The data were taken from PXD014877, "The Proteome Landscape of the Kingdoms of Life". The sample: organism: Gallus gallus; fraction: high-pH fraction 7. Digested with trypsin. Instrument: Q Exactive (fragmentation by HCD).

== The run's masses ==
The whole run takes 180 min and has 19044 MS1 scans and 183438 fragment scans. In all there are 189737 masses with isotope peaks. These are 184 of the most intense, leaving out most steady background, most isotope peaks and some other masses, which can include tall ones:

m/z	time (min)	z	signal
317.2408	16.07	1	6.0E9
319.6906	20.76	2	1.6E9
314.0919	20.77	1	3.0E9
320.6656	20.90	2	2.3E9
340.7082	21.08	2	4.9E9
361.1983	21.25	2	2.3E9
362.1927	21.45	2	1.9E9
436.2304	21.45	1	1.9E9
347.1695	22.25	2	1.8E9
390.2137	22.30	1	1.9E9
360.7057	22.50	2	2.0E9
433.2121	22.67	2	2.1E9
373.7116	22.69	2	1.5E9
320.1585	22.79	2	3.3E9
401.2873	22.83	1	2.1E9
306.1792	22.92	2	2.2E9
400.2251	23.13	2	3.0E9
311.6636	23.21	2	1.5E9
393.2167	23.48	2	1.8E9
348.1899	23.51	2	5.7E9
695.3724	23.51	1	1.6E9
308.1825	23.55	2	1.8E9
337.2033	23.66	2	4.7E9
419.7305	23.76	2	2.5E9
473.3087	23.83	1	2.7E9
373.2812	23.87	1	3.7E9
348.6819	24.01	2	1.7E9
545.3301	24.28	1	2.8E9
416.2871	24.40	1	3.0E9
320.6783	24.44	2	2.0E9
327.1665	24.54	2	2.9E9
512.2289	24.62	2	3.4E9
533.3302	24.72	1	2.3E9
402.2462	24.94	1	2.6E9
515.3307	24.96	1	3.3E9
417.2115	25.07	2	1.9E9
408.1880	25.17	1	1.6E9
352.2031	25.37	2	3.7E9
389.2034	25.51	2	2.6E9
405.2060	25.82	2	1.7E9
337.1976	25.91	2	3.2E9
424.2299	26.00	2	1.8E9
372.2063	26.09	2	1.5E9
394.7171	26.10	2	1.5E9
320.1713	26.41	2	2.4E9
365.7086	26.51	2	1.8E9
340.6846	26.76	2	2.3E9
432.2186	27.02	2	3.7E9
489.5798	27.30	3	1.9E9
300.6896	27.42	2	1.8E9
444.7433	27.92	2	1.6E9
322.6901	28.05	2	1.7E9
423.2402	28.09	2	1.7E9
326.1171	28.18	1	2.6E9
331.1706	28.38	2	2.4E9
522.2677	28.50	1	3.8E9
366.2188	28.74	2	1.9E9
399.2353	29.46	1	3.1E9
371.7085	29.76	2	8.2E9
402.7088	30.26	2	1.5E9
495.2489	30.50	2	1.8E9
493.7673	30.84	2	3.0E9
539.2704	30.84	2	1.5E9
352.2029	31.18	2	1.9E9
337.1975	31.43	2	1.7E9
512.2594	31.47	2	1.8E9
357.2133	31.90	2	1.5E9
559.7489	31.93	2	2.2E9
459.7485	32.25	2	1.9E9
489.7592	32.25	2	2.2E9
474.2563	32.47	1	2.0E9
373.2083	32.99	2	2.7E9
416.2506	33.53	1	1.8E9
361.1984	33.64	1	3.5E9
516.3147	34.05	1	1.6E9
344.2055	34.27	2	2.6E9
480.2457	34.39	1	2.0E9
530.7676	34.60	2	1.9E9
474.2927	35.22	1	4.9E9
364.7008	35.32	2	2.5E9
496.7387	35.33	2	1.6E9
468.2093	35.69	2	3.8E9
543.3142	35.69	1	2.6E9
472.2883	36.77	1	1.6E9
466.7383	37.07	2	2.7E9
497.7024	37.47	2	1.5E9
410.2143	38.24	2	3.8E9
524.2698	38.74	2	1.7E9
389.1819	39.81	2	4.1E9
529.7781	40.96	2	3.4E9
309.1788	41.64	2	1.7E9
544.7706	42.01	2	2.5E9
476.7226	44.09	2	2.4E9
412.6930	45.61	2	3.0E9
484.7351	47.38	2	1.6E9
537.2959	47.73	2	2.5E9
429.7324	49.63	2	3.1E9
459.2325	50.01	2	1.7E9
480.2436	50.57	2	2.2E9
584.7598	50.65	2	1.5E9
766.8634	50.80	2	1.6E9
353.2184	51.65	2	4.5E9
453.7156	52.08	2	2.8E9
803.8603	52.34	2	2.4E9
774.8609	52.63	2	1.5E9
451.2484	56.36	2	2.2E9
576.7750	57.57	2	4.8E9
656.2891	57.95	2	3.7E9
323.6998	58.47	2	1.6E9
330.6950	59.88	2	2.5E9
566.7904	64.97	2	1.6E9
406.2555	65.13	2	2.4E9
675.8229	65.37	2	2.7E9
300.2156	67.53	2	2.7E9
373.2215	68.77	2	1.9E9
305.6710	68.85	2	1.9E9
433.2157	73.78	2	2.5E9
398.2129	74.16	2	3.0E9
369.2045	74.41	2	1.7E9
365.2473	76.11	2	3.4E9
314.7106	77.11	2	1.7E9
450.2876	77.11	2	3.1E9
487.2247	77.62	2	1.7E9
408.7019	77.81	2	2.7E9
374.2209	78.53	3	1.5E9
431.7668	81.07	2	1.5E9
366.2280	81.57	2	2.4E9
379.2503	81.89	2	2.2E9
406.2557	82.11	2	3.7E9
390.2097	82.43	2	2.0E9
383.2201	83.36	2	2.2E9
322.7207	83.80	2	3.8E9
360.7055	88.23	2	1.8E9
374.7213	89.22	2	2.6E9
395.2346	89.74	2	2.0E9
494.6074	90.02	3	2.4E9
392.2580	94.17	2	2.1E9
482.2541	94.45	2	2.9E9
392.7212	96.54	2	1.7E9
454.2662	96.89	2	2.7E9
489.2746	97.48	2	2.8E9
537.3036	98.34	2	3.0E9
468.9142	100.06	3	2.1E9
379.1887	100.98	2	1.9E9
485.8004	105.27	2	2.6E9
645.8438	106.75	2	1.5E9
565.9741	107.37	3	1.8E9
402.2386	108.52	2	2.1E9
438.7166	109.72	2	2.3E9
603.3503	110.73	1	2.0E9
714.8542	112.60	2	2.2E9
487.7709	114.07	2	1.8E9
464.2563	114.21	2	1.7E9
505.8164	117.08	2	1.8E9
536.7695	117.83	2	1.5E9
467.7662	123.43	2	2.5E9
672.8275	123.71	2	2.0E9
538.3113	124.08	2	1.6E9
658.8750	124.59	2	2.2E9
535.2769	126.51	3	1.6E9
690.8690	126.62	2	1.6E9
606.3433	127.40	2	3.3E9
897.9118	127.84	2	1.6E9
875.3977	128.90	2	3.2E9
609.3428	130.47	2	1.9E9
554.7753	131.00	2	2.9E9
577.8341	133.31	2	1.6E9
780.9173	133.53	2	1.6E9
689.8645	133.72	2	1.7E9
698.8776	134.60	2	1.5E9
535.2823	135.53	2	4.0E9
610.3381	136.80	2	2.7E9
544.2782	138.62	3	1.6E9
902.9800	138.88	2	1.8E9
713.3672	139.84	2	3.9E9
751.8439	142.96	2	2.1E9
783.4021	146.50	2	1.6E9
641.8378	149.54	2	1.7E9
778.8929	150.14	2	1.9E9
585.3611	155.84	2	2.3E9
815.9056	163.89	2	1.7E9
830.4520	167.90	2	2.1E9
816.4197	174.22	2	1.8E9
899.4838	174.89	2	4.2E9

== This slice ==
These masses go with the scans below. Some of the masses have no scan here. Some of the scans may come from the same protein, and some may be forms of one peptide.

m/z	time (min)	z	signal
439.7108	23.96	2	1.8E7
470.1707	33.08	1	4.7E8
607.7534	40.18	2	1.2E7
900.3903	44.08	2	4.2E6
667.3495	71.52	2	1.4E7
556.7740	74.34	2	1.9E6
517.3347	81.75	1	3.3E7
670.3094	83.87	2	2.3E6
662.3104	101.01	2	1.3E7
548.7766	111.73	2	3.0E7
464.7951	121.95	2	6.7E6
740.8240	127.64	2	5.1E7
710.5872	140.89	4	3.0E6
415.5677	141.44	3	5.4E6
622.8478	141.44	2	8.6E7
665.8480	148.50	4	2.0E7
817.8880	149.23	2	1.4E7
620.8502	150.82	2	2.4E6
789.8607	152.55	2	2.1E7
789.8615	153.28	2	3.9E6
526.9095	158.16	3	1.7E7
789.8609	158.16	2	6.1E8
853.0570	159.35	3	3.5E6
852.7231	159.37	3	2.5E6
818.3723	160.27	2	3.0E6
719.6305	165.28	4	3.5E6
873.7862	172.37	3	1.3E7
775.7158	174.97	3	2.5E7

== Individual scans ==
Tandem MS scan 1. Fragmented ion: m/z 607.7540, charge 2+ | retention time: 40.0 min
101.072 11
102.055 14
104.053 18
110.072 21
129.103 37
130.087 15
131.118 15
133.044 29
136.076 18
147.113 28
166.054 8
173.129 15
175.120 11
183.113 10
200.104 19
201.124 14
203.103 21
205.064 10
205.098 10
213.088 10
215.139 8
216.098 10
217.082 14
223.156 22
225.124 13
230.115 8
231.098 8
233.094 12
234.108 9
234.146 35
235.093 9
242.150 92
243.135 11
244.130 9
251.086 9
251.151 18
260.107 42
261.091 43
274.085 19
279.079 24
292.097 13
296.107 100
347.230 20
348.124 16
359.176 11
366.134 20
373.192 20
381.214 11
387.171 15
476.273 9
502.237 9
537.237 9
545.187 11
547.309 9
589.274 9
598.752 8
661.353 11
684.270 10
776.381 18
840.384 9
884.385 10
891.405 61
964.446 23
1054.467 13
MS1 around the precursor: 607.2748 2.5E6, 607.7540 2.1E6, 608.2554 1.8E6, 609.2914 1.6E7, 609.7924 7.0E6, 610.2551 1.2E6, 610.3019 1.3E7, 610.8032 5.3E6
Fragment matches:
- 296.11: a2+
- 891.41: y8+
- 129.10: y1-H2O+
- 234.15: y2+
- 133.04: a1+
- 147.11: y1+
- 347.23: y3+
- 776.38: y7+
- 136.08: imm. Y
- 130.09: y1-NH3+
- 102.06: imm. E
- 1054.47: y9+
- 661.35: y6+
- 476.27: y4+
- 547.31: y5+
- 598.75: precursor-H2O++
Match: C[Carbamidomethyl]YDDNAEISK
Certainty: firm
Other possibilities: n/a
From: Tumor necrosis factor receptor superfamily member 6 (FAS, A0A8V0ZU18)

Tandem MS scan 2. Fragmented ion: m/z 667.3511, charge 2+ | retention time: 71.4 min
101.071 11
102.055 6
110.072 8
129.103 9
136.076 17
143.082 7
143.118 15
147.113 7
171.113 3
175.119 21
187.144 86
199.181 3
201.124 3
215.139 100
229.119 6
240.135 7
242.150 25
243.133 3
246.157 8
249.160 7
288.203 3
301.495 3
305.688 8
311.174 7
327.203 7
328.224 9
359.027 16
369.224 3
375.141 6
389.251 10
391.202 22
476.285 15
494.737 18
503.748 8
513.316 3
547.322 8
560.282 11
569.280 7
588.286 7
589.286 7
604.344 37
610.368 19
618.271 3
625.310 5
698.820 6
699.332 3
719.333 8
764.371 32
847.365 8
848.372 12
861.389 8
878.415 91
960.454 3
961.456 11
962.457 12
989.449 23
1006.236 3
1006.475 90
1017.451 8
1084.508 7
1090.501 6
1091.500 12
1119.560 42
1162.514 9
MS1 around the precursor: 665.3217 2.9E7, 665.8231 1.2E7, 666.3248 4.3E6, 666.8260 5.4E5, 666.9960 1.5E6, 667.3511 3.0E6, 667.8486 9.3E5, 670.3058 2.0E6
Fragment matches:
- 215.14: b2+
- 878.42: y8+
- 1006.48: y9+
- 187.14: a2+
- 1119.56: y10+
- 604.34: y6+
- 764.37: y7+
- 242.15: internal-IQ
- 989.45: y9-NH3+
- 175.12: y1+
- 494.74: y9-H2O++
- 476.29: y4+
- 101.07: imm. Q
- 560.28: y10++
- 389.25: y3+
- 328.22: b3+
- 861.39: y8-NH3+
- 547.32: y5+
- 288.20: y2+
Match: TLIQNC[Carbamidomethyl]GASTIR
Certainty: firm
Other possibilities: n/a
From: T-complex protein 1 subunit gamma (CCT3, A0A8V1ACX6)
Probably co-isolated: APAAPPPDADGGDGAEPPVAAR (3+, m/z 666.99): b3+ 240.14, y2+ 246.16, b4+ 311.17, y5+ 513.32, y6+ 610.37

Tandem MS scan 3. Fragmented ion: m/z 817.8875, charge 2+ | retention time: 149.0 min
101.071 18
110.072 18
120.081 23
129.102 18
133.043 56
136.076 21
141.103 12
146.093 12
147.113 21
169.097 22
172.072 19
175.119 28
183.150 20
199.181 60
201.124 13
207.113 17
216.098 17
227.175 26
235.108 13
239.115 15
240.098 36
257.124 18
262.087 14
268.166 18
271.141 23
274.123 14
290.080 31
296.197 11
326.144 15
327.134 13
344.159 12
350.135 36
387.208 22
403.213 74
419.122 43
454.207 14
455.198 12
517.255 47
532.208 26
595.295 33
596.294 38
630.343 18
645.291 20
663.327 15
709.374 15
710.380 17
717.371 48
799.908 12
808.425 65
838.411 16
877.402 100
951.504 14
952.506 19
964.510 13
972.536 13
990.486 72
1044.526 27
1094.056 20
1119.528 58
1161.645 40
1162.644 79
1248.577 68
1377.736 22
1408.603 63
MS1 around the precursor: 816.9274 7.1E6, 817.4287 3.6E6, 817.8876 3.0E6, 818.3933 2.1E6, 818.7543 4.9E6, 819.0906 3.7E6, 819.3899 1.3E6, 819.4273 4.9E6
Fragment matches:
- 877.40: y7+
- 403.21: y3+
- 990.49: y8+
- 1248.58: y10+
- 1408.60: y11+
- 199.18: a2+
- 1119.53: y9+
- 133.04: imm. C(cam)
- 717.37: y6+
- 517.26: y4+
- 419.12: internal-C[Carbamidomethyl]EE
- 175.12: y1+
- 532.21: internal-LC[Carbamidomethyl]EE
- 227.18: b2+
- 387.21: b3+
- 645.29: b5+
- 630.34: y5+
Match: LLC[Carbamidomethyl]EELC[Carbamidomethyl]SLNPMR
Certainty: firm
Other possibilities: n/a
From: DIS3-like exonuclease 2 (DIS3L2, A0A8V0Z2M1)

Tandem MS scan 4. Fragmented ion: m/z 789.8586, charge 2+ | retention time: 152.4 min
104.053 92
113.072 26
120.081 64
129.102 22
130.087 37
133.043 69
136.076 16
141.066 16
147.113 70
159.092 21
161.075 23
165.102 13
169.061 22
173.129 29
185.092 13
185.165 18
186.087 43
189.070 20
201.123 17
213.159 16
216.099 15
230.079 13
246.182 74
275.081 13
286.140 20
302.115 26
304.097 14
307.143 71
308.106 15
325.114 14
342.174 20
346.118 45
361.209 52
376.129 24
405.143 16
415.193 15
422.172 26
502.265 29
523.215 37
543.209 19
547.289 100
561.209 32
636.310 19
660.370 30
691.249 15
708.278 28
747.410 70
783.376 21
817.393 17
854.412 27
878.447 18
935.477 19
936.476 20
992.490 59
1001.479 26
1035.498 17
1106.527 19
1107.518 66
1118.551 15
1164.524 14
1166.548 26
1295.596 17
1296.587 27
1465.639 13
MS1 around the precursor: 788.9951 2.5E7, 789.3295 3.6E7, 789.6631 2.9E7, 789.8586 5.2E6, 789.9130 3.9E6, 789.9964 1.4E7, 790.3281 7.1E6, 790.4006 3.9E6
Fragment matches:
- 307.14: y2+
- 147.11: y1+
- 133.04: imm. C(cam)
- 120.08: imm. F
- 130.09: y1-NH3+
- 523.22: y4+
- 854.41: y7+
- 1001.48: y8+
- 422.17: y3+
- 129.10: y1-H2O+
- 783.38: y6+
- 286.14: b3+
- 636.31: y5+
- 405.14: y3-NH3+
- 136.08: imm. Y
- 1164.52: y9+
- 1465.64: y12+
Match: IGDEYFAFITDC[Carbamidomethyl]K
Certainty: firm
Other possibilities: n/a
From: T-complex protein 1 subunit gamma (CCT3, A0A8V1ACX6)
Probably co-isolated: ANC[Carbamidomethyl]SQFC[Carbamidomethyl]TTGMDGGMSIWDVK (3+, m/z 789.00): b2+ 186.09, y2+ 246.18, b3+ 346.12, y3+ 361.21, y4+ 547.29, b5+ 561.21, y5+ 660.37, b6+ 708.28, y6+ 747.41, y7+ 878.45, y9+ 992.49, y10+ 1107.52

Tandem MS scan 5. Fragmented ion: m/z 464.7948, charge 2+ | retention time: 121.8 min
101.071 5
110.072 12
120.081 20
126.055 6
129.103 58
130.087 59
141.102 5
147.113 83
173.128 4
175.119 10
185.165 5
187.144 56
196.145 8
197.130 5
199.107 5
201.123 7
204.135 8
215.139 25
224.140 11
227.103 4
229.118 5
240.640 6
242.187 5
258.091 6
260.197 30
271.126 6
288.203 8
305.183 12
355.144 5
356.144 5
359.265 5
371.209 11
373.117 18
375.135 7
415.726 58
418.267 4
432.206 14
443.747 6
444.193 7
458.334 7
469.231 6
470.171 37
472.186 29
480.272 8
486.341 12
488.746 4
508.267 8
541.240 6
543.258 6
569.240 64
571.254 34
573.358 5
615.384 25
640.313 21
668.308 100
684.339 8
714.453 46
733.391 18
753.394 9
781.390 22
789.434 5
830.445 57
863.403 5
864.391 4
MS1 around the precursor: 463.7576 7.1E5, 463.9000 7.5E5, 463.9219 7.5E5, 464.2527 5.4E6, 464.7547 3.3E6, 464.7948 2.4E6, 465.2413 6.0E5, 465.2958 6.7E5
Fragment matches:
- 187.14: a2+
- 714.45: y6+
- 615.38: y5+
- 215.14: b2+
- 486.34: y4+
- 175.12: y1+
- 288.20: y2+
- 197.13: b2-H2O+
Match: TLVEVVLR
Certainty: fair
Other possibilities: TVLQQVLK (speculative)
From: DIS3-like exonuclease 2 (DIS3L2, A0A8V0Z2M1), if the peptide is right

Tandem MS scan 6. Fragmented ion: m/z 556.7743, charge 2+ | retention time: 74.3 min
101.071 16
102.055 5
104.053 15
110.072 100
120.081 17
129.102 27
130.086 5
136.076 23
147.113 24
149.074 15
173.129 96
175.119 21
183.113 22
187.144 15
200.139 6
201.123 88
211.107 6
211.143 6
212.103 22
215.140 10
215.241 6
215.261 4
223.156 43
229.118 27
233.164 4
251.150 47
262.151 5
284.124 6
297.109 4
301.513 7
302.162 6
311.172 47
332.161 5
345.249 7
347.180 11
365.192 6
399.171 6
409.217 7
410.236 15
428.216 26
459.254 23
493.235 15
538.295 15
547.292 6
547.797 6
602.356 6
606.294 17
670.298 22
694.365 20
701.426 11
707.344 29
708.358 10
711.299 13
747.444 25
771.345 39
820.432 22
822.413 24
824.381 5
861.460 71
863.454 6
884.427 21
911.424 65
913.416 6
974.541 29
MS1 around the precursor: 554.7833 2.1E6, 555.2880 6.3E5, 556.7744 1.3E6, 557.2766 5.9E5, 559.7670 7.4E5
Fragment matches:
- 201.12: a2+
- 771.35: y6+
- 707.34: y6-CH4SO+
- 229.12: b2+
- 670.30: y5+
- 820.43: y7-CH4SO+
- 175.12: y1+
- 884.43: y7+
- 120.08: imm. F
- 104.05: imm. M
- 409.22: y3+
- 211.11: b2-H2O+
- 262.15: y2+
- 102.06: a1+
Match: EVLTNM[Oxidation]FSR
Certainty: fair
Other possibilities: EVLTNMYSR (speculative)
From: DIS3-like exonuclease 2 (DIS3L2, A0A8V0Z2M1), if the peptide is right

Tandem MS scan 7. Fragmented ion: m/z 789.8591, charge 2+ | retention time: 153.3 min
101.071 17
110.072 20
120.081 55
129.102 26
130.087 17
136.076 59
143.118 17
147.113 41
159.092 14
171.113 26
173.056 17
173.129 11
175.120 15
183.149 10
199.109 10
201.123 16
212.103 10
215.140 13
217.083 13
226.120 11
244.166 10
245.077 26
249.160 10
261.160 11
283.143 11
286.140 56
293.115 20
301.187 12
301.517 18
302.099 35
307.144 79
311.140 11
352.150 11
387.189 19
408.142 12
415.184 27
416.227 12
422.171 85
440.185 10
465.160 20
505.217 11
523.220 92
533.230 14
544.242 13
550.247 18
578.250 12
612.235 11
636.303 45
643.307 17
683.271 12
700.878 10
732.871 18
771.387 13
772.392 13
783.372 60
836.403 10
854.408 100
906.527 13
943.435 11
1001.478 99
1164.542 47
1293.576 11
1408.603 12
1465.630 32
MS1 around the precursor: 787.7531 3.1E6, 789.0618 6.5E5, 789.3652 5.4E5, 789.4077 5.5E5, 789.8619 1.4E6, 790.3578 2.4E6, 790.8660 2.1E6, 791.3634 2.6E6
The same precursor as scan 4. The peaks in common include scan 4's y3+, y4+, y5+, y6+, y7+, y8+, y9+ and y12+.
Fragment matches:
- 854.41: y7+
- 1001.48: y8+
- 523.22: y4+
- 422.17: y3+
- 307.14: y2+
- 783.37: y6+
- 136.08: imm. Y
- 286.14: b3+
- 120.08: imm. F
- 1164.54: y9+
- 636.30: y5+
- 147.11: y1+
- 302.10: internal-GDE
- 1465.63: y12+
- 415.18: b4+
- 129.10: y1-H2O+
- 171.11: b2+
- 245.08: internal-DE
- 293.12: internal-EY
- 465.16: internal-GDEY
- 387.19: a4+
- 143.12: a2+
- 130.09: y1-NH3+
- 173.06: internal-GD
- 215.14: internal-IT
- 217.08: internal-TD
- 408.14: internal-DEY
- 1408.60: y11+
- 578.25: b5+
- 1293.58: y10+
- 311.14: internal-YF
- 283.14: internal-YF-CO
- 261.16: internal-FI
- 836.40: y7-H2O+
- 440.19: internal-EYF
Match: IGDEYFAFITDC[Carbamidomethyl]K
Certainty: firm
Other possibilities: n/a
From: T-complex protein 1 subunit gamma (CCT3, A0A8V1ACX6)

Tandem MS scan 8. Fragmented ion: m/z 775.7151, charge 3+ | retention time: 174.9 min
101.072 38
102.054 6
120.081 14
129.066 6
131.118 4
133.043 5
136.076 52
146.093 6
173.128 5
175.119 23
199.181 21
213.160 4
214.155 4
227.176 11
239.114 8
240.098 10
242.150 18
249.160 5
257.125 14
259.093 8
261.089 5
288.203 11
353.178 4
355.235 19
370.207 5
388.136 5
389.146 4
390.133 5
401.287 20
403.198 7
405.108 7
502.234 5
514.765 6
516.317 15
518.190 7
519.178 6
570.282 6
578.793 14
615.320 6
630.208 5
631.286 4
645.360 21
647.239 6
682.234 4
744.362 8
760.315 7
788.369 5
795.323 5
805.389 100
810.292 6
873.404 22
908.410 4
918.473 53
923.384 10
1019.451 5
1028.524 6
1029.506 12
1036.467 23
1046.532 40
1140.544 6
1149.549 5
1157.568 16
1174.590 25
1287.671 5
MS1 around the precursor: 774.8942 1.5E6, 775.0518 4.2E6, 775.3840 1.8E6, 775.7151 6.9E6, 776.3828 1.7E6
Fragment matches:
- 805.39: y6+
- 918.47: y7+
- 136.08: imm. Y
- 1046.53: y8+
- 101.07: imm. Q
- 1174.59: y9+
- 175.12: y1+
- 199.18: a2+
- 645.36: y5+
- 401.29: y3+
- 355.24: b3+
- 242.15: internal-LQ
- 1157.57: y9-NH3+
- 516.32: y4+
- 257.13: internal-QQ
- 578.79: y9-H2O++
- 1029.51: y8-NH3+
- 227.18: b2+
- 288.20: y2+
- 259.09: internal-EE
- 403.20: y6++
- 518.19: internal-IC[Carbamidomethyl]ED
- 405.11: internal-C[Carbamidomethyl]ED
- 102.05: imm. E
- 514.77: y8-H2O++
- 1028.52: y8-H2O+
- 388.14: internal-EEE
- 788.37: y6-NH3+
- 133.04: imm. C(cam)
- 370.21: internal-QQI
- 214.16: internal-LQ-CO
Match: ILQM[Oxidation]EEEYVQQIC[Carbamidomethyl]EDIIR
Certainty: good
Other possibilities: n/a
From: T-complex protein 1 subunit gamma (cct3, Q8JHI7, Danio rerio)

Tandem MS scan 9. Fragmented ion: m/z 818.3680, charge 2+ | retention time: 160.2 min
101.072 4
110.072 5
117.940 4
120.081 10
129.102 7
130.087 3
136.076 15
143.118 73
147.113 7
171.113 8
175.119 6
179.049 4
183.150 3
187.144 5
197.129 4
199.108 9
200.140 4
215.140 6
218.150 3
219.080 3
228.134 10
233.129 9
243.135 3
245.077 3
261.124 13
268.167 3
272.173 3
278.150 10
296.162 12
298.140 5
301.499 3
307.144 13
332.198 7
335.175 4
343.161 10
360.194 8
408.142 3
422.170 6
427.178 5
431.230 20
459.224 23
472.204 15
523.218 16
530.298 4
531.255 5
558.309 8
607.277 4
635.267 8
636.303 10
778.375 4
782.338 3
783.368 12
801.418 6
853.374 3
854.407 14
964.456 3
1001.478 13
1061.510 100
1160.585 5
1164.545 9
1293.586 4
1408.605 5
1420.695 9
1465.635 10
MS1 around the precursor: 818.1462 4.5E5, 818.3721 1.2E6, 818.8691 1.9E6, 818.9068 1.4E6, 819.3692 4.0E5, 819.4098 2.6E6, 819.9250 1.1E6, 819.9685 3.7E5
Against scan 7, this peptide measures about 57.02 Da heavier. The peaks in common include that scan's y5+, y6+, y7+, y8+, y9+, y10+, y11+ and y12+. Moved by the same mass: that scan's b2+ to 228.13, b3+ to 343.16, b4+ to 472.20, b5+ to 635.27.
Fragment matches:
- 143.12: a1+
- 523.22: y4+
- 136.08: imm. Y
- 472.20: b4+
- 854.41: y7+
- 307.14: y2+
- 1001.48: y8+
- 783.37: y6+
- 120.08: imm. F
- 636.30: y5+
- 343.16: b3+
- 1465.64: y12+
- 228.13: b2+
- 1164.55: y9+
- 171.11: b1+
- 635.27: b5+
- 147.11: y1+
- 332.20: internal-AFI
- 129.10: y1-H2O+
- 215.14: internal-IT
- 422.17: y3+
- 187.14: internal-IT-CO
- 1408.61: y11+
- 1293.59: y10+
- 200.14: a2+
- 607.28: a5+
- 197.13: internal-IT-H2O
- 130.09: y1-NH3+
- 853.37: b7+
- 782.34: b6+
- 408.14: internal-DEY
- 245.08: internal-DE
Match: [Carbamidomethyl]-IGDEYFAFITDC[Carbamidomethyl]K
Certainty: good
Other possibilities: n/a
From: T-complex protein 1 subunit gamma (CCT3, A0A8V1ACX6)

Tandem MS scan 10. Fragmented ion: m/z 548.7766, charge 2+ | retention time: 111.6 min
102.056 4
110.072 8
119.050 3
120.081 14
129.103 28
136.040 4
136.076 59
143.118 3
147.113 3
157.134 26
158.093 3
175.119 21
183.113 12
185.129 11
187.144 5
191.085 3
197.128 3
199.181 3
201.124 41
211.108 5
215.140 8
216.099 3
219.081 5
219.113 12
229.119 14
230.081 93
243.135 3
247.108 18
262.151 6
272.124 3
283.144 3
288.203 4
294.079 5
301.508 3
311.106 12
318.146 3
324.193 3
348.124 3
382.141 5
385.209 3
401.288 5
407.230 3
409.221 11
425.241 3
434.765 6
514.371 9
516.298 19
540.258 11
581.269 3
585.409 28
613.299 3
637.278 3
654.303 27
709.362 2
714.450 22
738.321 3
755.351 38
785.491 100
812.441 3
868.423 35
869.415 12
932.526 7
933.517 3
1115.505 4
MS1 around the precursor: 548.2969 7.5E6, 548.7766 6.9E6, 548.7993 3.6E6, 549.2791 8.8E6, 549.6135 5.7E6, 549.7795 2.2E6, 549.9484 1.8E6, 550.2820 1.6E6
Fragment matches:
- 201.12: a2+
- 755.35: y6+
- 654.30: y5+
- 175.12: y1+
- 229.12: b2+
- 120.08: imm. F
- 409.22: y3+
- 540.26: y4+
- 262.15: y2+
- 211.11: b2-H2O+
- 102.06: a1+
- 324.19: b3-H2O+
- 738.32: y6-NH3+
- 637.28: y5-NH3+
- 425.24: b4-H2O+
- 158.09: y1-NH3+
Match: EVLTNMFSR
Certainty: firm
Other possibilities: n/a
From: DIS3-like exonuclease 2 (DIS3L2, A0A8V0Z2M1)

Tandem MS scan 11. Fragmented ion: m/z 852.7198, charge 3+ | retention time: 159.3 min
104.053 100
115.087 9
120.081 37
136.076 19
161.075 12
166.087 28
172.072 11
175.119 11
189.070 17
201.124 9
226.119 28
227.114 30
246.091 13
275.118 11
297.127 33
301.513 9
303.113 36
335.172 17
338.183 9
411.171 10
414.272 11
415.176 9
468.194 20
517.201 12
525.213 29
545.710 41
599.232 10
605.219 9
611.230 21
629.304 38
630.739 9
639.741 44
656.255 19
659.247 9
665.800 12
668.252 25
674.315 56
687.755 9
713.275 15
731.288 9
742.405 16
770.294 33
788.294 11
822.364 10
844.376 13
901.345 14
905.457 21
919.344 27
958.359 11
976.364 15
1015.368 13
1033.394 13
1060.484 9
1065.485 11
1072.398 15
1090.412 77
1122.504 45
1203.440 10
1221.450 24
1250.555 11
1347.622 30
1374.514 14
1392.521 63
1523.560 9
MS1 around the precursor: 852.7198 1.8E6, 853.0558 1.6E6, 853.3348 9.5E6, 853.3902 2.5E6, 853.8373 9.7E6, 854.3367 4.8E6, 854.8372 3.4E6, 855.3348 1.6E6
Fragment matches:
- 104.05: imm. M
- 674.32: y10++
- 1122.50: y8+
- 629.30: y4+
- 120.08: imm. F
- 1347.62: y10+
- 905.46: y6+
- 136.08: imm. Y
- 665.80: y10-NH3++
- 175.12: y1+
- 1065.49: y7+
- 1250.56: y9+
- 338.18: y2+
- 1060.48: b10-H2O+
- 201.12: b2+
Match: LSFTLDQESGMPQGC[Carbamidomethyl]YIYQYR
Certainty: good
Other possibilities: n/a
From: DIS3-like exonuclease 2 (DIS3L2, A0A8V0Z2M1)

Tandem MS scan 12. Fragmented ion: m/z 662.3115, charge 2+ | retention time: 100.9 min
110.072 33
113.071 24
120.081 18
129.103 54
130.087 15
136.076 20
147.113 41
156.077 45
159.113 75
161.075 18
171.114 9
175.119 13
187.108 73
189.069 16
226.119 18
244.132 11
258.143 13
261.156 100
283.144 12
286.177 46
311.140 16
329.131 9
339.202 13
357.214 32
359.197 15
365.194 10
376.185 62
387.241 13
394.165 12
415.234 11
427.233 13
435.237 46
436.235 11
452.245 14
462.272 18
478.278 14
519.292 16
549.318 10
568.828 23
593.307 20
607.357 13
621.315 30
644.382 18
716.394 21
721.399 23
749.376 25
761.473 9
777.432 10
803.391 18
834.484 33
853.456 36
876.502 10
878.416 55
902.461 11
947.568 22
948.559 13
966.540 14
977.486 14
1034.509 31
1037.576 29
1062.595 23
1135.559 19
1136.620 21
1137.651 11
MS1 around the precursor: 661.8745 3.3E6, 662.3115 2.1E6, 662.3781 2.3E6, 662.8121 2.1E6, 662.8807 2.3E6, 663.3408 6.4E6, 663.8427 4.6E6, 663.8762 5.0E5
Fragment matches:
- 878.42: y6+
- 435.24: y3+
- 1034.51: y8+
- 621.32: y4+
- 749.38: y5+
- 136.08: imm. Y
- 1135.56: y9+
- 161.08: a2+
- 189.07: b2+
- 977.49: y7+
- 175.12: y1+
- 329.13: b4-H2O+
Match: GMTGVEQWPYR
Certainty: firm
Other possibilities: n/a
From: T-complex protein 1 subunit gamma (CCT3, A0A8V1ACX6)

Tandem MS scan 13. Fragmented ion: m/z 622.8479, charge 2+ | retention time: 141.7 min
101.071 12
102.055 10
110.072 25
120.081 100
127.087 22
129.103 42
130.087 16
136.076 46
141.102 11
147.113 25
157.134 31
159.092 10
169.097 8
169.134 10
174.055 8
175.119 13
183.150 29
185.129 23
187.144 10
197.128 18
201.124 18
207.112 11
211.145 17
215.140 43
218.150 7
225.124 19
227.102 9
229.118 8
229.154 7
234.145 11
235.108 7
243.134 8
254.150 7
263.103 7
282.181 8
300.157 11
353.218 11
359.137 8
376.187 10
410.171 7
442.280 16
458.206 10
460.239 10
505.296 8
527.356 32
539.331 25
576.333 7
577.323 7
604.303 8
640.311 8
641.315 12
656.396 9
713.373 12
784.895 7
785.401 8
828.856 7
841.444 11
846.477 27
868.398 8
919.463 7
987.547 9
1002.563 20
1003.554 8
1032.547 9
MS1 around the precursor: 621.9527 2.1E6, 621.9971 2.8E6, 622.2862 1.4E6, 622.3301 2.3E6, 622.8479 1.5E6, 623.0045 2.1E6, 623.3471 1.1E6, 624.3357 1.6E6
Fragment matches:
- 215.14: a2+
- 129.10: y1-H2O+
- 527.36: y5+
- 846.48: y7+
- 147.11: y1+
- 1002.56: y9+
- 225.12: b2-H2O+
- 130.09: y1-NH3+
- 300.16: b3+
- 102.06: a1+
- 159.09: imm. W
- 656.40: y6+
- 243.13: b2+
- 282.18: internal-PLA
- 229.15: y2-NH3+
Match: ELGVW[Trp->Kynurenin]EPLAVK
Certainty: good
Other possibilities: n/a
From: T-complex protein 1 subunit gamma (CCT3, A0A8V1ACX6)

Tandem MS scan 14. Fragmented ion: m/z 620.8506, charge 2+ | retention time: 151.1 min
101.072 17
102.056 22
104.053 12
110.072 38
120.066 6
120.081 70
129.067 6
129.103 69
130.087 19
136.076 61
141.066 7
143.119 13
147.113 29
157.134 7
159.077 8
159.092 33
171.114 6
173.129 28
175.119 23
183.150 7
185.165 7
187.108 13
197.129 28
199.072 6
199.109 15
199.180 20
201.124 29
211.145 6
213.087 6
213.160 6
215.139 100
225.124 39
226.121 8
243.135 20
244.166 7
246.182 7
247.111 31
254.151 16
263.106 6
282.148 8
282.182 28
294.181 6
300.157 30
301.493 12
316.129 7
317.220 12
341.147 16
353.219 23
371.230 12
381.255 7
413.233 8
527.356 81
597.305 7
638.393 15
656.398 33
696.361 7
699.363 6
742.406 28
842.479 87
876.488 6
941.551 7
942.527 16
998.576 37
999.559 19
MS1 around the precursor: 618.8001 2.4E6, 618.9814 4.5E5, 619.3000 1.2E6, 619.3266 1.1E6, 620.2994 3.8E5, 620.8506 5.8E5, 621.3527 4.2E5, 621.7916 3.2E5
Relative to scan 13, the neutral mass is about 3.99 Da lighter. Shared peaks include that scan's b2+, b3+, y1+, y5+ and y6+. Shifted by that mass: scan 13's y7+ to 842.48, y9+ to 998.58.
Fragment matches:
- 215.14: a2+
- 842.48: y7+
- 527.36: y5+
- 129.10: y1-H2O+
- 225.12: b2-H2O+
- 998.58: y9+
- 656.40: y6+
- 159.09: imm. W
- 300.16: b3+
- 147.11: y1+
- 282.18: internal-PLA
- 102.06: a1+
- 243.14: b2+
- 130.09: y1-NH3+
- 638.39: y6-H2O+
- 143.12: internal-LG-CO
- 317.22: y3+
- 282.15: b3-H2O+
- 413.23: y7-NH3++
- 183.15: internal-PL-CO
- 316.13: internal-WE
- 246.18: y2+
- 941.55: y8+
- 211.15: internal-PL
- 171.11: internal-LG
Match: ELGVWEPLAVK
Certainty: firm
Other possibilities: n/a
From: T-complex protein 1 subunit gamma (CCT3, A0A8V1ACX6)

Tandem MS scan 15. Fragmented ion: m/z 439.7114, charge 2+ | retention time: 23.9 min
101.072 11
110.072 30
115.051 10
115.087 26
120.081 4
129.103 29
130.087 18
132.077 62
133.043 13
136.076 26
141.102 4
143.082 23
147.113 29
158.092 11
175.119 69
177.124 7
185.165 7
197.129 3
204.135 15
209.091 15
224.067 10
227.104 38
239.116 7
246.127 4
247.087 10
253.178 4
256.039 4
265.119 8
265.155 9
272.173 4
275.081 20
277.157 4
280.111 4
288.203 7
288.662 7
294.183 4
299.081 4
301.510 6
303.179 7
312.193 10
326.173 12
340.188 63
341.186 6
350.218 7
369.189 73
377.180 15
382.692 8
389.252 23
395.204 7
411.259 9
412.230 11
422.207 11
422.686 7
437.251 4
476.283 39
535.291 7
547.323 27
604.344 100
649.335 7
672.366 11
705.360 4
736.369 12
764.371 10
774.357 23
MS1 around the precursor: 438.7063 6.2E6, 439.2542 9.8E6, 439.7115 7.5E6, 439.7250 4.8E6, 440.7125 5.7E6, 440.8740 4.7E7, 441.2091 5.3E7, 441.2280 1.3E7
Compared with scan 2, the neutral mass is about 455.28 Da lighter. The peaks in common include scan 2's y1+, y2+, y3+, y4+, y5+, y6+ and y7+.
Fragment matches:
- 604.34: y6+
- 175.12: y1+
- 476.28: y4+
- 547.32: y5+
- 389.25: y3+
- 275.08: b2+
- 133.04: imm. C(cam)
- 158.09: y1-NH3+
- 764.37: y7+
- 247.09: a2+
- 382.69: y7++
- 288.20: y2+
Match: NC[Carbamidomethyl]GASTIR
Certainty: firm
Other possibilities: n/a
From: T-complex protein 1 subunit gamma (CCT3, A0A8V1ACX6)

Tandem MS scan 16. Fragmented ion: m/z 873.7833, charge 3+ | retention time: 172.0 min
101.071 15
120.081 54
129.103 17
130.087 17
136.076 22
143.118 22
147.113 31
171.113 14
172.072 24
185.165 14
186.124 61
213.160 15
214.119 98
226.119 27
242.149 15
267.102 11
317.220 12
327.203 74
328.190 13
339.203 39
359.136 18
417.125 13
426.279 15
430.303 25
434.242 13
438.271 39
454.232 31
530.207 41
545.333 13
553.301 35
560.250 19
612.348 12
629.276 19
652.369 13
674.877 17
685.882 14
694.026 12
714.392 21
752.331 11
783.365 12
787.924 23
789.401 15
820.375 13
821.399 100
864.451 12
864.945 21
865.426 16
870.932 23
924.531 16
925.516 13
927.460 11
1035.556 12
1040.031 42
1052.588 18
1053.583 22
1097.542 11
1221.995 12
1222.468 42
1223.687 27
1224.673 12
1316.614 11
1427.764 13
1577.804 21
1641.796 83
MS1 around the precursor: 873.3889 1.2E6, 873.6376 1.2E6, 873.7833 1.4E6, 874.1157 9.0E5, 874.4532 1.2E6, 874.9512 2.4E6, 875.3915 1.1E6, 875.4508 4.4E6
Fragment matches:
- 821.40: y17++
- 214.12: b2+
- 1641.80: y17+
- 327.20: b3+
- 186.12: a2+
- 1040.03: y21++
- 339.20: internal-PQL
- 438.27: internal-PQLV
- 147.11: y1+
- 454.23: internal-DPQL
- 172.07: internal-GGG
- 870.93: y18++
- 129.10: y1-H2O+
- 130.09: y1-NH3+
- 101.07: imm. Q
- 789.40: y17-CH4SO++
- 1097.54: y22++
Match: NVLVDPQLVPGGGAAEM[Oxidation]AVSHALTEK
Certainty: good
Other possibilities: n/a
From: T-complex protein 1 subunit gamma (CCT3, A0A8V1ACX6)

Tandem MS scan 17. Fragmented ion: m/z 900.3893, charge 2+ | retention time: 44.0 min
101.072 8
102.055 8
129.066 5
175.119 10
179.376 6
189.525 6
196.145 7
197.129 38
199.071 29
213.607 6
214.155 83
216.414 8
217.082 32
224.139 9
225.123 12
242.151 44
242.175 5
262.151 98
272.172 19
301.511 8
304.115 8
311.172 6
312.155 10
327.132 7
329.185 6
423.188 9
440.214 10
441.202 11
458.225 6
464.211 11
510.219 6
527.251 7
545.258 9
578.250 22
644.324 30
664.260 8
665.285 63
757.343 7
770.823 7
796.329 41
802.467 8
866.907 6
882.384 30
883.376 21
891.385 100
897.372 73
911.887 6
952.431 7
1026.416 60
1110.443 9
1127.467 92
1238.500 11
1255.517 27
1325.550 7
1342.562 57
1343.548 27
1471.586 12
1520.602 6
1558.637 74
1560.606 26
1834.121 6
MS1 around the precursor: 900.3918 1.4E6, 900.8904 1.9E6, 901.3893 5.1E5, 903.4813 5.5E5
Fragment matches:
- 891.39: precursor-H2O++
- 262.15: y2+
- 1127.47: y10+
- 214.16: a2+
- 1558.64: y14+
- 897.37: y8+
- 665.29: y6+
- 1026.42: y9+
- 1342.56: y12+
- 242.15: b2+
- 796.33: y7+
- 217.08: internal-SE
- 199.07: internal-SE-H2O
- 1255.52: y11+
- 578.25: y5+
- 1471.59: y13+
- 225.12: b2-NH3+
- 441.20: b4-NH3+
- 464.21: y4+
- 1238.50: y11-NH3+
- 312.16: b3-NH3+
- 440.21: b4-H2O+
- 175.12: y1+
- 545.26: b5+
- 1110.44: y10-NH3+
- 224.14: b2-H2O+
- 102.06: imm. E
- 304.12: internal-SES
- 101.07: a1+
- 770.82: y14-H2O++
- 757.34: b7-NH3+
- 527.25: b5-H2O+
- 1325.55: y12-NH3+
- 311.17: b3-H2O+
- 329.19: b3+
- 1520.60: b14-H2O+
- 458.23: b4+
Match: QLSESQTETMSNSDSR
Certainty: firm
Other possibilities: n/a
From: DIS3-like exonuclease 2 (DIS3L2, A0A8V0Z2M1)

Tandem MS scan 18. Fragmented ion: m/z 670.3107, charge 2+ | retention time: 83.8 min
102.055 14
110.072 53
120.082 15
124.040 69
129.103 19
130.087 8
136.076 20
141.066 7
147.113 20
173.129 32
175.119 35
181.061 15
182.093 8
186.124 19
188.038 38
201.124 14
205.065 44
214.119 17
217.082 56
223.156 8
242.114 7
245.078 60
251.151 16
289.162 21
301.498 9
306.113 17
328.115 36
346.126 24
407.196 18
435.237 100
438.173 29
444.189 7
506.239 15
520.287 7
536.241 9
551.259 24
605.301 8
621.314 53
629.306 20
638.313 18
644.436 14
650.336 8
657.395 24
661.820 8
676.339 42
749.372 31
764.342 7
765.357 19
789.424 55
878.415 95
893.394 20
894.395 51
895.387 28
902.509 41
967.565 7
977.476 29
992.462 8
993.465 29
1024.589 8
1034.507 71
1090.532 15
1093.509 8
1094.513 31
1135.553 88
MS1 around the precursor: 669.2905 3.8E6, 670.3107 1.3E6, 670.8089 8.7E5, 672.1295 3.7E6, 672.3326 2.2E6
Relative to scan 12, this peptide measures about 16.00 Da heavier. Recurring here: scan 12's y1+, y3+, y4+, y5+, y6+, y7+, y8+ and y9+. Shifted by that mass: scan 12's b2+ to 205.07.
Fragment matches:
- 435.24: y3+
- 878.42: y6+
- 1135.55: y9+
- 1034.51: y8+
- 621.31: y4+
- 205.07: b2+
- 175.12: y1+
- 749.37: y5+
- 977.48: y7+
- 136.08: imm. Y
- 638.31: precursor-CH4SO++
- 306.11: b3+
- 102.06: imm. E
- 444.19: b5-H2O+
- 141.07: b2-CH4SO+
- 242.11: b3-CH4SO+
Match: GM[Oxidation]TGVEQWPYR
Certainty: firm
Other possibilities: n/a
From: T-complex protein 1 subunit gamma (CCT3, A0A8V1ACX6)
Probably co-isolated: DETVEDLEMEK (2+, m/z 669.29): y1+ 147.11, b2+ 245.08, b3+ 346.13, y3+ 407.20, y4+ 536.24, y7+ 893.39, y8+ 992.46, y9+ 1093.51

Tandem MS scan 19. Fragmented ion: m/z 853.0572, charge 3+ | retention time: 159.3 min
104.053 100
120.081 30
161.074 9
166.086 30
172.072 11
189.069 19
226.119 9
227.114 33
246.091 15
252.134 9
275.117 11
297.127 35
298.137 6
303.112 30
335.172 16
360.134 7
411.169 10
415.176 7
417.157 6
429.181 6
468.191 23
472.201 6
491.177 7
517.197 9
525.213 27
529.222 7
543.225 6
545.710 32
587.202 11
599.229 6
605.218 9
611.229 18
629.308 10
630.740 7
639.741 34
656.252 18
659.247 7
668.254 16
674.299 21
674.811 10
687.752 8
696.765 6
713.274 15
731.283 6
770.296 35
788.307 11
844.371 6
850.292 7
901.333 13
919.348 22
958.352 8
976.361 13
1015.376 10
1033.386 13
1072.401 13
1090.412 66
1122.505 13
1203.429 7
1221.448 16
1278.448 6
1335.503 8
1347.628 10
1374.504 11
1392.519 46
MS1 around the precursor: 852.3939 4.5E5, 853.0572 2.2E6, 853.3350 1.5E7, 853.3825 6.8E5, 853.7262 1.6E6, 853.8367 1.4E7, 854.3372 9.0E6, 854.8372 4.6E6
Fragment matches:
- 104.05: imm. M
- 120.08: imm. F
- 674.30: y10++
- 1122.51: y8+
- 1347.63: y10+
- 629.31: y4+
Match: LSFTLDQESGMPQGC[Carbamidomethyl]YIYQYR as its M+1 isotope
Certainty: tentative
Other possibilities: n/a
From: DIS3-like exonuclease 2 (DIS3L2, A0A8V0Z2M1), if the peptide is right

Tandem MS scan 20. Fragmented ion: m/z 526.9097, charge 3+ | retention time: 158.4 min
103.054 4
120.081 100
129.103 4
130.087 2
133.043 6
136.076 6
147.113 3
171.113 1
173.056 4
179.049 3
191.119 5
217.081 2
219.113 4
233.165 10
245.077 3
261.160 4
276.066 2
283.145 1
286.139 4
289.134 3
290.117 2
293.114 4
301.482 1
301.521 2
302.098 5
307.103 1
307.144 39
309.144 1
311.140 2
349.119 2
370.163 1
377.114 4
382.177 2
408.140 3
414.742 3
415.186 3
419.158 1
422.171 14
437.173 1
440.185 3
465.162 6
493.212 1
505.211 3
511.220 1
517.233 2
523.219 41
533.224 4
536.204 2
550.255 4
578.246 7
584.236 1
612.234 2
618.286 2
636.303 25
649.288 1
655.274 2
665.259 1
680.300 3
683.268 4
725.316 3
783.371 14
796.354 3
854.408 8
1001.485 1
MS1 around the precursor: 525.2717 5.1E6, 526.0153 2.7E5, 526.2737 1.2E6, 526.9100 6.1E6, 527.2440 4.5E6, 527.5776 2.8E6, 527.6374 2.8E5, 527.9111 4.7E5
The same neutral mass as scan 7, at another charge, but 5 min later. The peaks in common include scan 7's y1+, y2+, y3+, y4+, y5+, y6+, y7+ and y8+.
Fragment matches:
- 120.08: imm. F
- 523.22: y4+
- 307.14: y2+
- 636.30: y5+
- 783.37: y6+
- 422.17: y3+
- 233.17: internal-FI-CO
- 854.41: y7+
- 578.25: b5+
- 136.08: imm. Y
- 465.16: internal-GDEY
- 133.04: imm. C(cam)
- 302.10: internal-GDE
- 191.12: internal-FA-CO
- 293.11: internal-EY
- 219.11: internal-FA
- 550.26: a5+
- 129.10: y1-H2O+
- 173.06: internal-GD
- 377.11: internal-TDC[Carbamidomethyl]
- 286.14: b3+
- 261.16: internal-FI
- 796.35: b7+
- 289.13: y2-H2O+
- 415.19: b4+
- 147.11: y1+
- 725.32: b6+
- 408.14: internal-DEY
- 245.08: internal-DE
- 505.21: y4-H2O+
- 440.19: internal-EYF
- 130.09: y1-NH3+
- 311.14: internal-YF
- 276.07: internal-DC[Carbamidomethyl]
- 290.12: y2-NH3+
- 382.18: internal-YFA
- 217.08: internal-TD
- 618.29: y5-H2O+
- 283.15: internal-YF-CO
- 511.22: internal-EYFA
- 171.11: b2+
- 1001.49: y8+
Match: IGDEYFAFITDC[Carbamidomethyl]K
Certainty: firm
Other possibilities: n/a
From: T-complex protein 1 subunit gamma (CCT3, A0A8V1ACX6)

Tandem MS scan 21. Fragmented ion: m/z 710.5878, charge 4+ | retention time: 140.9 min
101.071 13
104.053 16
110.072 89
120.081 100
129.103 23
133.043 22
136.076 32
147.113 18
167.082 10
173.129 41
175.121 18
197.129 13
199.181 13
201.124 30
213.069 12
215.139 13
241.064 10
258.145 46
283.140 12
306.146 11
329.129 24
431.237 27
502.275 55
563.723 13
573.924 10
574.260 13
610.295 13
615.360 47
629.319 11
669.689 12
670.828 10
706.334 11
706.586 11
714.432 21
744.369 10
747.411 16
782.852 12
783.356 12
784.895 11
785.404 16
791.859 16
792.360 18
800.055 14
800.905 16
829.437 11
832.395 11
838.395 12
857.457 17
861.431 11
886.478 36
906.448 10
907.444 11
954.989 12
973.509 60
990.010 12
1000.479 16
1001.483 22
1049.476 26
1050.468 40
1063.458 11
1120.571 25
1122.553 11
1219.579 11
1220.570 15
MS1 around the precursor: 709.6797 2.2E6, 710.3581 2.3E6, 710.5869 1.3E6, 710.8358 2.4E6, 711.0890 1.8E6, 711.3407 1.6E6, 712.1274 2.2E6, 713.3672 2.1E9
Fragment matches:
- 120.08: imm. F
- 110.07: imm. H
- 973.51: y10+
- 502.28: y5+
- 615.36: y6+
- 886.48: y9+
- 431.24: y4+
- 1120.57: y11+
- 329.13: b3+
- 133.04: a1+
- 714.43: y7+
- 175.12: y1+
- 792.36: b15++ iso1
- 857.46: y16++
- 800.91: y15++
- 104.05: imm. M
- 791.86: b15++
- 574.26: b16+++ iso1
- 215.14: internal-LT
- 563.72: b11++
- 197.13: internal-LT-H2O
- 283.14: internal-PAN
- 990.01: y19++
- 783.36: b15-H2O++ iso1
- 782.85: b15-H2O++
- 1063.46: b20++
- 706.59: precursor-NH3++++ iso1
- 629.32: y12++
- 706.33: precursor-NH3++++
- 861.43: y25+++
- 829.44: y8+
- 744.37: y14++
- 573.92: b16+++
Match: C[Carbamidomethyl]PANTDMAAGHLLTEHFSGDVLAANAR
Certainty: firm
Other possibilities: n/a
From: DIS3-like exonuclease 2 (DIS3L2, A0A8V0Z2M1)

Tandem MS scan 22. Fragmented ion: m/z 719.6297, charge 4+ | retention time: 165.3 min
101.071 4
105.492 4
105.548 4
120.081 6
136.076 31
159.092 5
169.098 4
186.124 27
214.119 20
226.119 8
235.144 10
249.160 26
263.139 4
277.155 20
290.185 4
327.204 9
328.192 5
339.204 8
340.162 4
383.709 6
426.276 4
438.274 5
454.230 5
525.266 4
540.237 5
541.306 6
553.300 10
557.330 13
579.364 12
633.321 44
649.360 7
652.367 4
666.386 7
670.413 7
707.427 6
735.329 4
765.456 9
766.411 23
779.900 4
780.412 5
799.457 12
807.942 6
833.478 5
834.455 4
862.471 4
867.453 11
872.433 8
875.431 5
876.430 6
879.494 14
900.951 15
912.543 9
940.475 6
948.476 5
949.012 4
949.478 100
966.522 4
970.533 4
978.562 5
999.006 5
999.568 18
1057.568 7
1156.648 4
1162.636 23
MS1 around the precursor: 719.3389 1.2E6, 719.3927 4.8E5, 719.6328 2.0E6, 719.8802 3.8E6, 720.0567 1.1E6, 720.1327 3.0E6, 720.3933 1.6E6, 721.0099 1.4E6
Relative to scan 16, this peptide measures about 256.16 Da heavier. Shared peaks include that scan's b2+ and b3+. Moved by the same mass, divided by the ion's charge: scan 16's y17++ to 949.48 (y19++ here), y18++ to 999.01 (y20++ here).
Fragment matches:
- 949.48: y19++
- 633.32: y19+++
- 186.12: a2+
- 766.41: b7+
- 214.12: b2+
- 900.95: y18++
- 879.49: b8+
- 327.20: b3+
- 226.12: internal-PQ
- 339.20: internal-PQL
- 872.43: y17++
- 1057.57: y9+
- 940.48: y19-H2O++
- 833.48: y7+
- 978.56: b9+
- 438.27: internal-PQLV
- 999.01: y20++
- 454.23: internal-DPQL
- 862.47: b8-NH3+
- 779.90: y14++
- 340.16: internal-PGGGA
- 970.53: y8+
- 101.07: imm. Q
- 426.28: b4+
Match: NVLVDPQLVPGGGAAEMAVSHALTEK[Carbamidomethyl]SK
Certainty: tentative
Other possibilities: NVLVDPQLVPGGGAAEMAVSHALTEKSK[Carbamidomethyl] (speculative); NVLVDPQLVPGGGAAEMAVSHALTE[Carbamidomethyl]KSK (speculative)
From: T-complex protein 1 subunit gamma (CCT3, A0A8V1ACX6), if the peptide is right

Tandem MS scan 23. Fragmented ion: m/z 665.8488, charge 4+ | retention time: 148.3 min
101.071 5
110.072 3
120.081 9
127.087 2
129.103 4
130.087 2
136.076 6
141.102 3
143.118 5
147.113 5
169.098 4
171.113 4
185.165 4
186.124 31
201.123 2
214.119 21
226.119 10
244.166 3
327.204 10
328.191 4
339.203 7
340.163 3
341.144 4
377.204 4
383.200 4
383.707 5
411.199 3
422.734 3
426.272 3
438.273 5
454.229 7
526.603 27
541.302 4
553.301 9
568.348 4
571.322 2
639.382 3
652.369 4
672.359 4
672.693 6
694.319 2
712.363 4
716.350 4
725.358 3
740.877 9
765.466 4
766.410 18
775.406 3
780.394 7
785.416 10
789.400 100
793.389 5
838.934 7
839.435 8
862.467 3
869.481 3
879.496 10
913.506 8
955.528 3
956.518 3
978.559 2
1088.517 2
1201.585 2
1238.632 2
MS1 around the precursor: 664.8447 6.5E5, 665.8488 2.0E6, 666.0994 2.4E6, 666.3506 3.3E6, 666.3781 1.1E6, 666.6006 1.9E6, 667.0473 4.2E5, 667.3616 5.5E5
Fragment matches:
- 186.12: a2+
- 214.12: b2+
- 766.41: b7+
- 327.20: b3+
- 785.42: y7+
- 879.50: b8+
- 339.20: internal-PQL
- 454.23: internal-DPQL
- 147.11: y1+
- 438.27: internal-PQLV
- 793.39: y16++
- 101.07: imm. Q
- 377.20: y3+
- 129.10: y1-H2O+
- 341.14: internal-DPQ
- 541.30: b5+
- 110.07: imm. H
- 340.16: internal-PGGGA
- 862.47: b8-NH3+
- 955.53: y9+
- 426.27: b4+
- 411.20: internal-PGGGAA
- 978.56: b9+
- 130.09: y1-NH3+
Match: NVLVDPQLVPGGGAAE[Carbamidomethyl]MAVSHALTEK
Certainty: speculative
Other possibilities: NVLVDPQLVPGGGAAEM[Carbamidomethyl]AVSHALTEK (speculative)
From: T-complex protein 1 subunit gamma (CCT3, A0A8V1ACX6), if the peptide is right

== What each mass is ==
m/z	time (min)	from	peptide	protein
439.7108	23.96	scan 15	NC[Carbamidomethyl]GASTIR	CCT3
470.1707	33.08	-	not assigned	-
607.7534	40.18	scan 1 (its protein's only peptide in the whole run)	C[Carbamidomethyl]YDDNAEISK	FAS (rests on one peptide)
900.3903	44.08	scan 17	QLSESQTETMSNSDSR	DIS3L2
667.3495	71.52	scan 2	TLIQNC[Carbamidomethyl]GASTIR	CCT3
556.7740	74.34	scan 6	EVLTNM[Oxidation]FSR (uncertain)	DIS3L2, if the peptide is right
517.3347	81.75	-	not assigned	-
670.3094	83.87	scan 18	GM[Oxidation]TGVEQWPYR	CCT3
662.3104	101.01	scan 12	GMTGVEQWPYR	CCT3
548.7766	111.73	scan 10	EVLTNMFSR	DIS3L2
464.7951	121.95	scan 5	TLVEVVLR (uncertain)	DIS3L2, if the peptide is right
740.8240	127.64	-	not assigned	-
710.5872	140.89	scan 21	C[Carbamidomethyl]PANTDMAAGHLLTEHFSGDVLAANAR	DIS3L2
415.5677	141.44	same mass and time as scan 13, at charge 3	ELGVW[Trp->Kynurenin]EPLAVK	CCT3
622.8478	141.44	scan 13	ELGVW[Trp->Kynurenin]EPLAVK	CCT3
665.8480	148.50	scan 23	NVLVDPQLVPGGGAAE[Carbamidomethyl]MAVSHALTEK (only a guess)	CCT3, if the peptide is right
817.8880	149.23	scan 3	LLC[Carbamidomethyl]EELC[Carbamidomethyl]SLNPMR	DIS3L2
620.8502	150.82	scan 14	ELGVWEPLAVK	CCT3
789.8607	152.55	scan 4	IGDEYFAFITDC[Carbamidomethyl]K	CCT3
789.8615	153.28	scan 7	IGDEYFAFITDC[Carbamidomethyl]K	CCT3
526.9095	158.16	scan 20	IGDEYFAFITDC[Carbamidomethyl]K	CCT3
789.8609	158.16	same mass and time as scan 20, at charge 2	IGDEYFAFITDC[Carbamidomethyl]K	CCT3
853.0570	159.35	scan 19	LSFTLDQESGMPQGC[Carbamidomethyl]YIYQYR as its M+1 isotope (only a guess)	DIS3L2, if the peptide is right
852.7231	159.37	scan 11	LSFTLDQESGMPQGC[Carbamidomethyl]YIYQYR	DIS3L2
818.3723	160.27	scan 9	[Carbamidomethyl]-IGDEYFAFITDC[Carbamidomethyl]K	CCT3
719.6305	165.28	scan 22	NVLVDPQLVPGGGAAEMAVSHALTEK[Carbamidomethyl]SK (uncertain)	CCT3, if the peptide is right
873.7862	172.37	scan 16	NVLVDPQLVPGGGAAEM[Oxidation]AVSHALTEK	CCT3
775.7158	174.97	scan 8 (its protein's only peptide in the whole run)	ILQM[Oxidation]EEEYVQQIC[Carbamidomethyl]EDIIR	cct3 (rests on one peptide)

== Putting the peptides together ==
- Scans 2, 4, 7, 9, 12, 13, 14, 15, 16, 18 and 20: 6 peptides of T-complex protein 1 subunit gamma (CCT3, A0A8V1ACX6). These scans cover residues 355-367, 400-425, 428-438, 450-461 and 492-502 of its 576 residues. Scans 22 and 23 may belong here too.
- Scans 3, 10, 11, 17 and 21: 5 peptides of DIS3-like exonuclease 2 (DIS3L2, A0A8V0Z2M1). These scans cover residues 193-219, 258-273, 711-723, 820-840 and 923-931 of its 1128 residues. Scans 5, 6 and 19 may belong here too.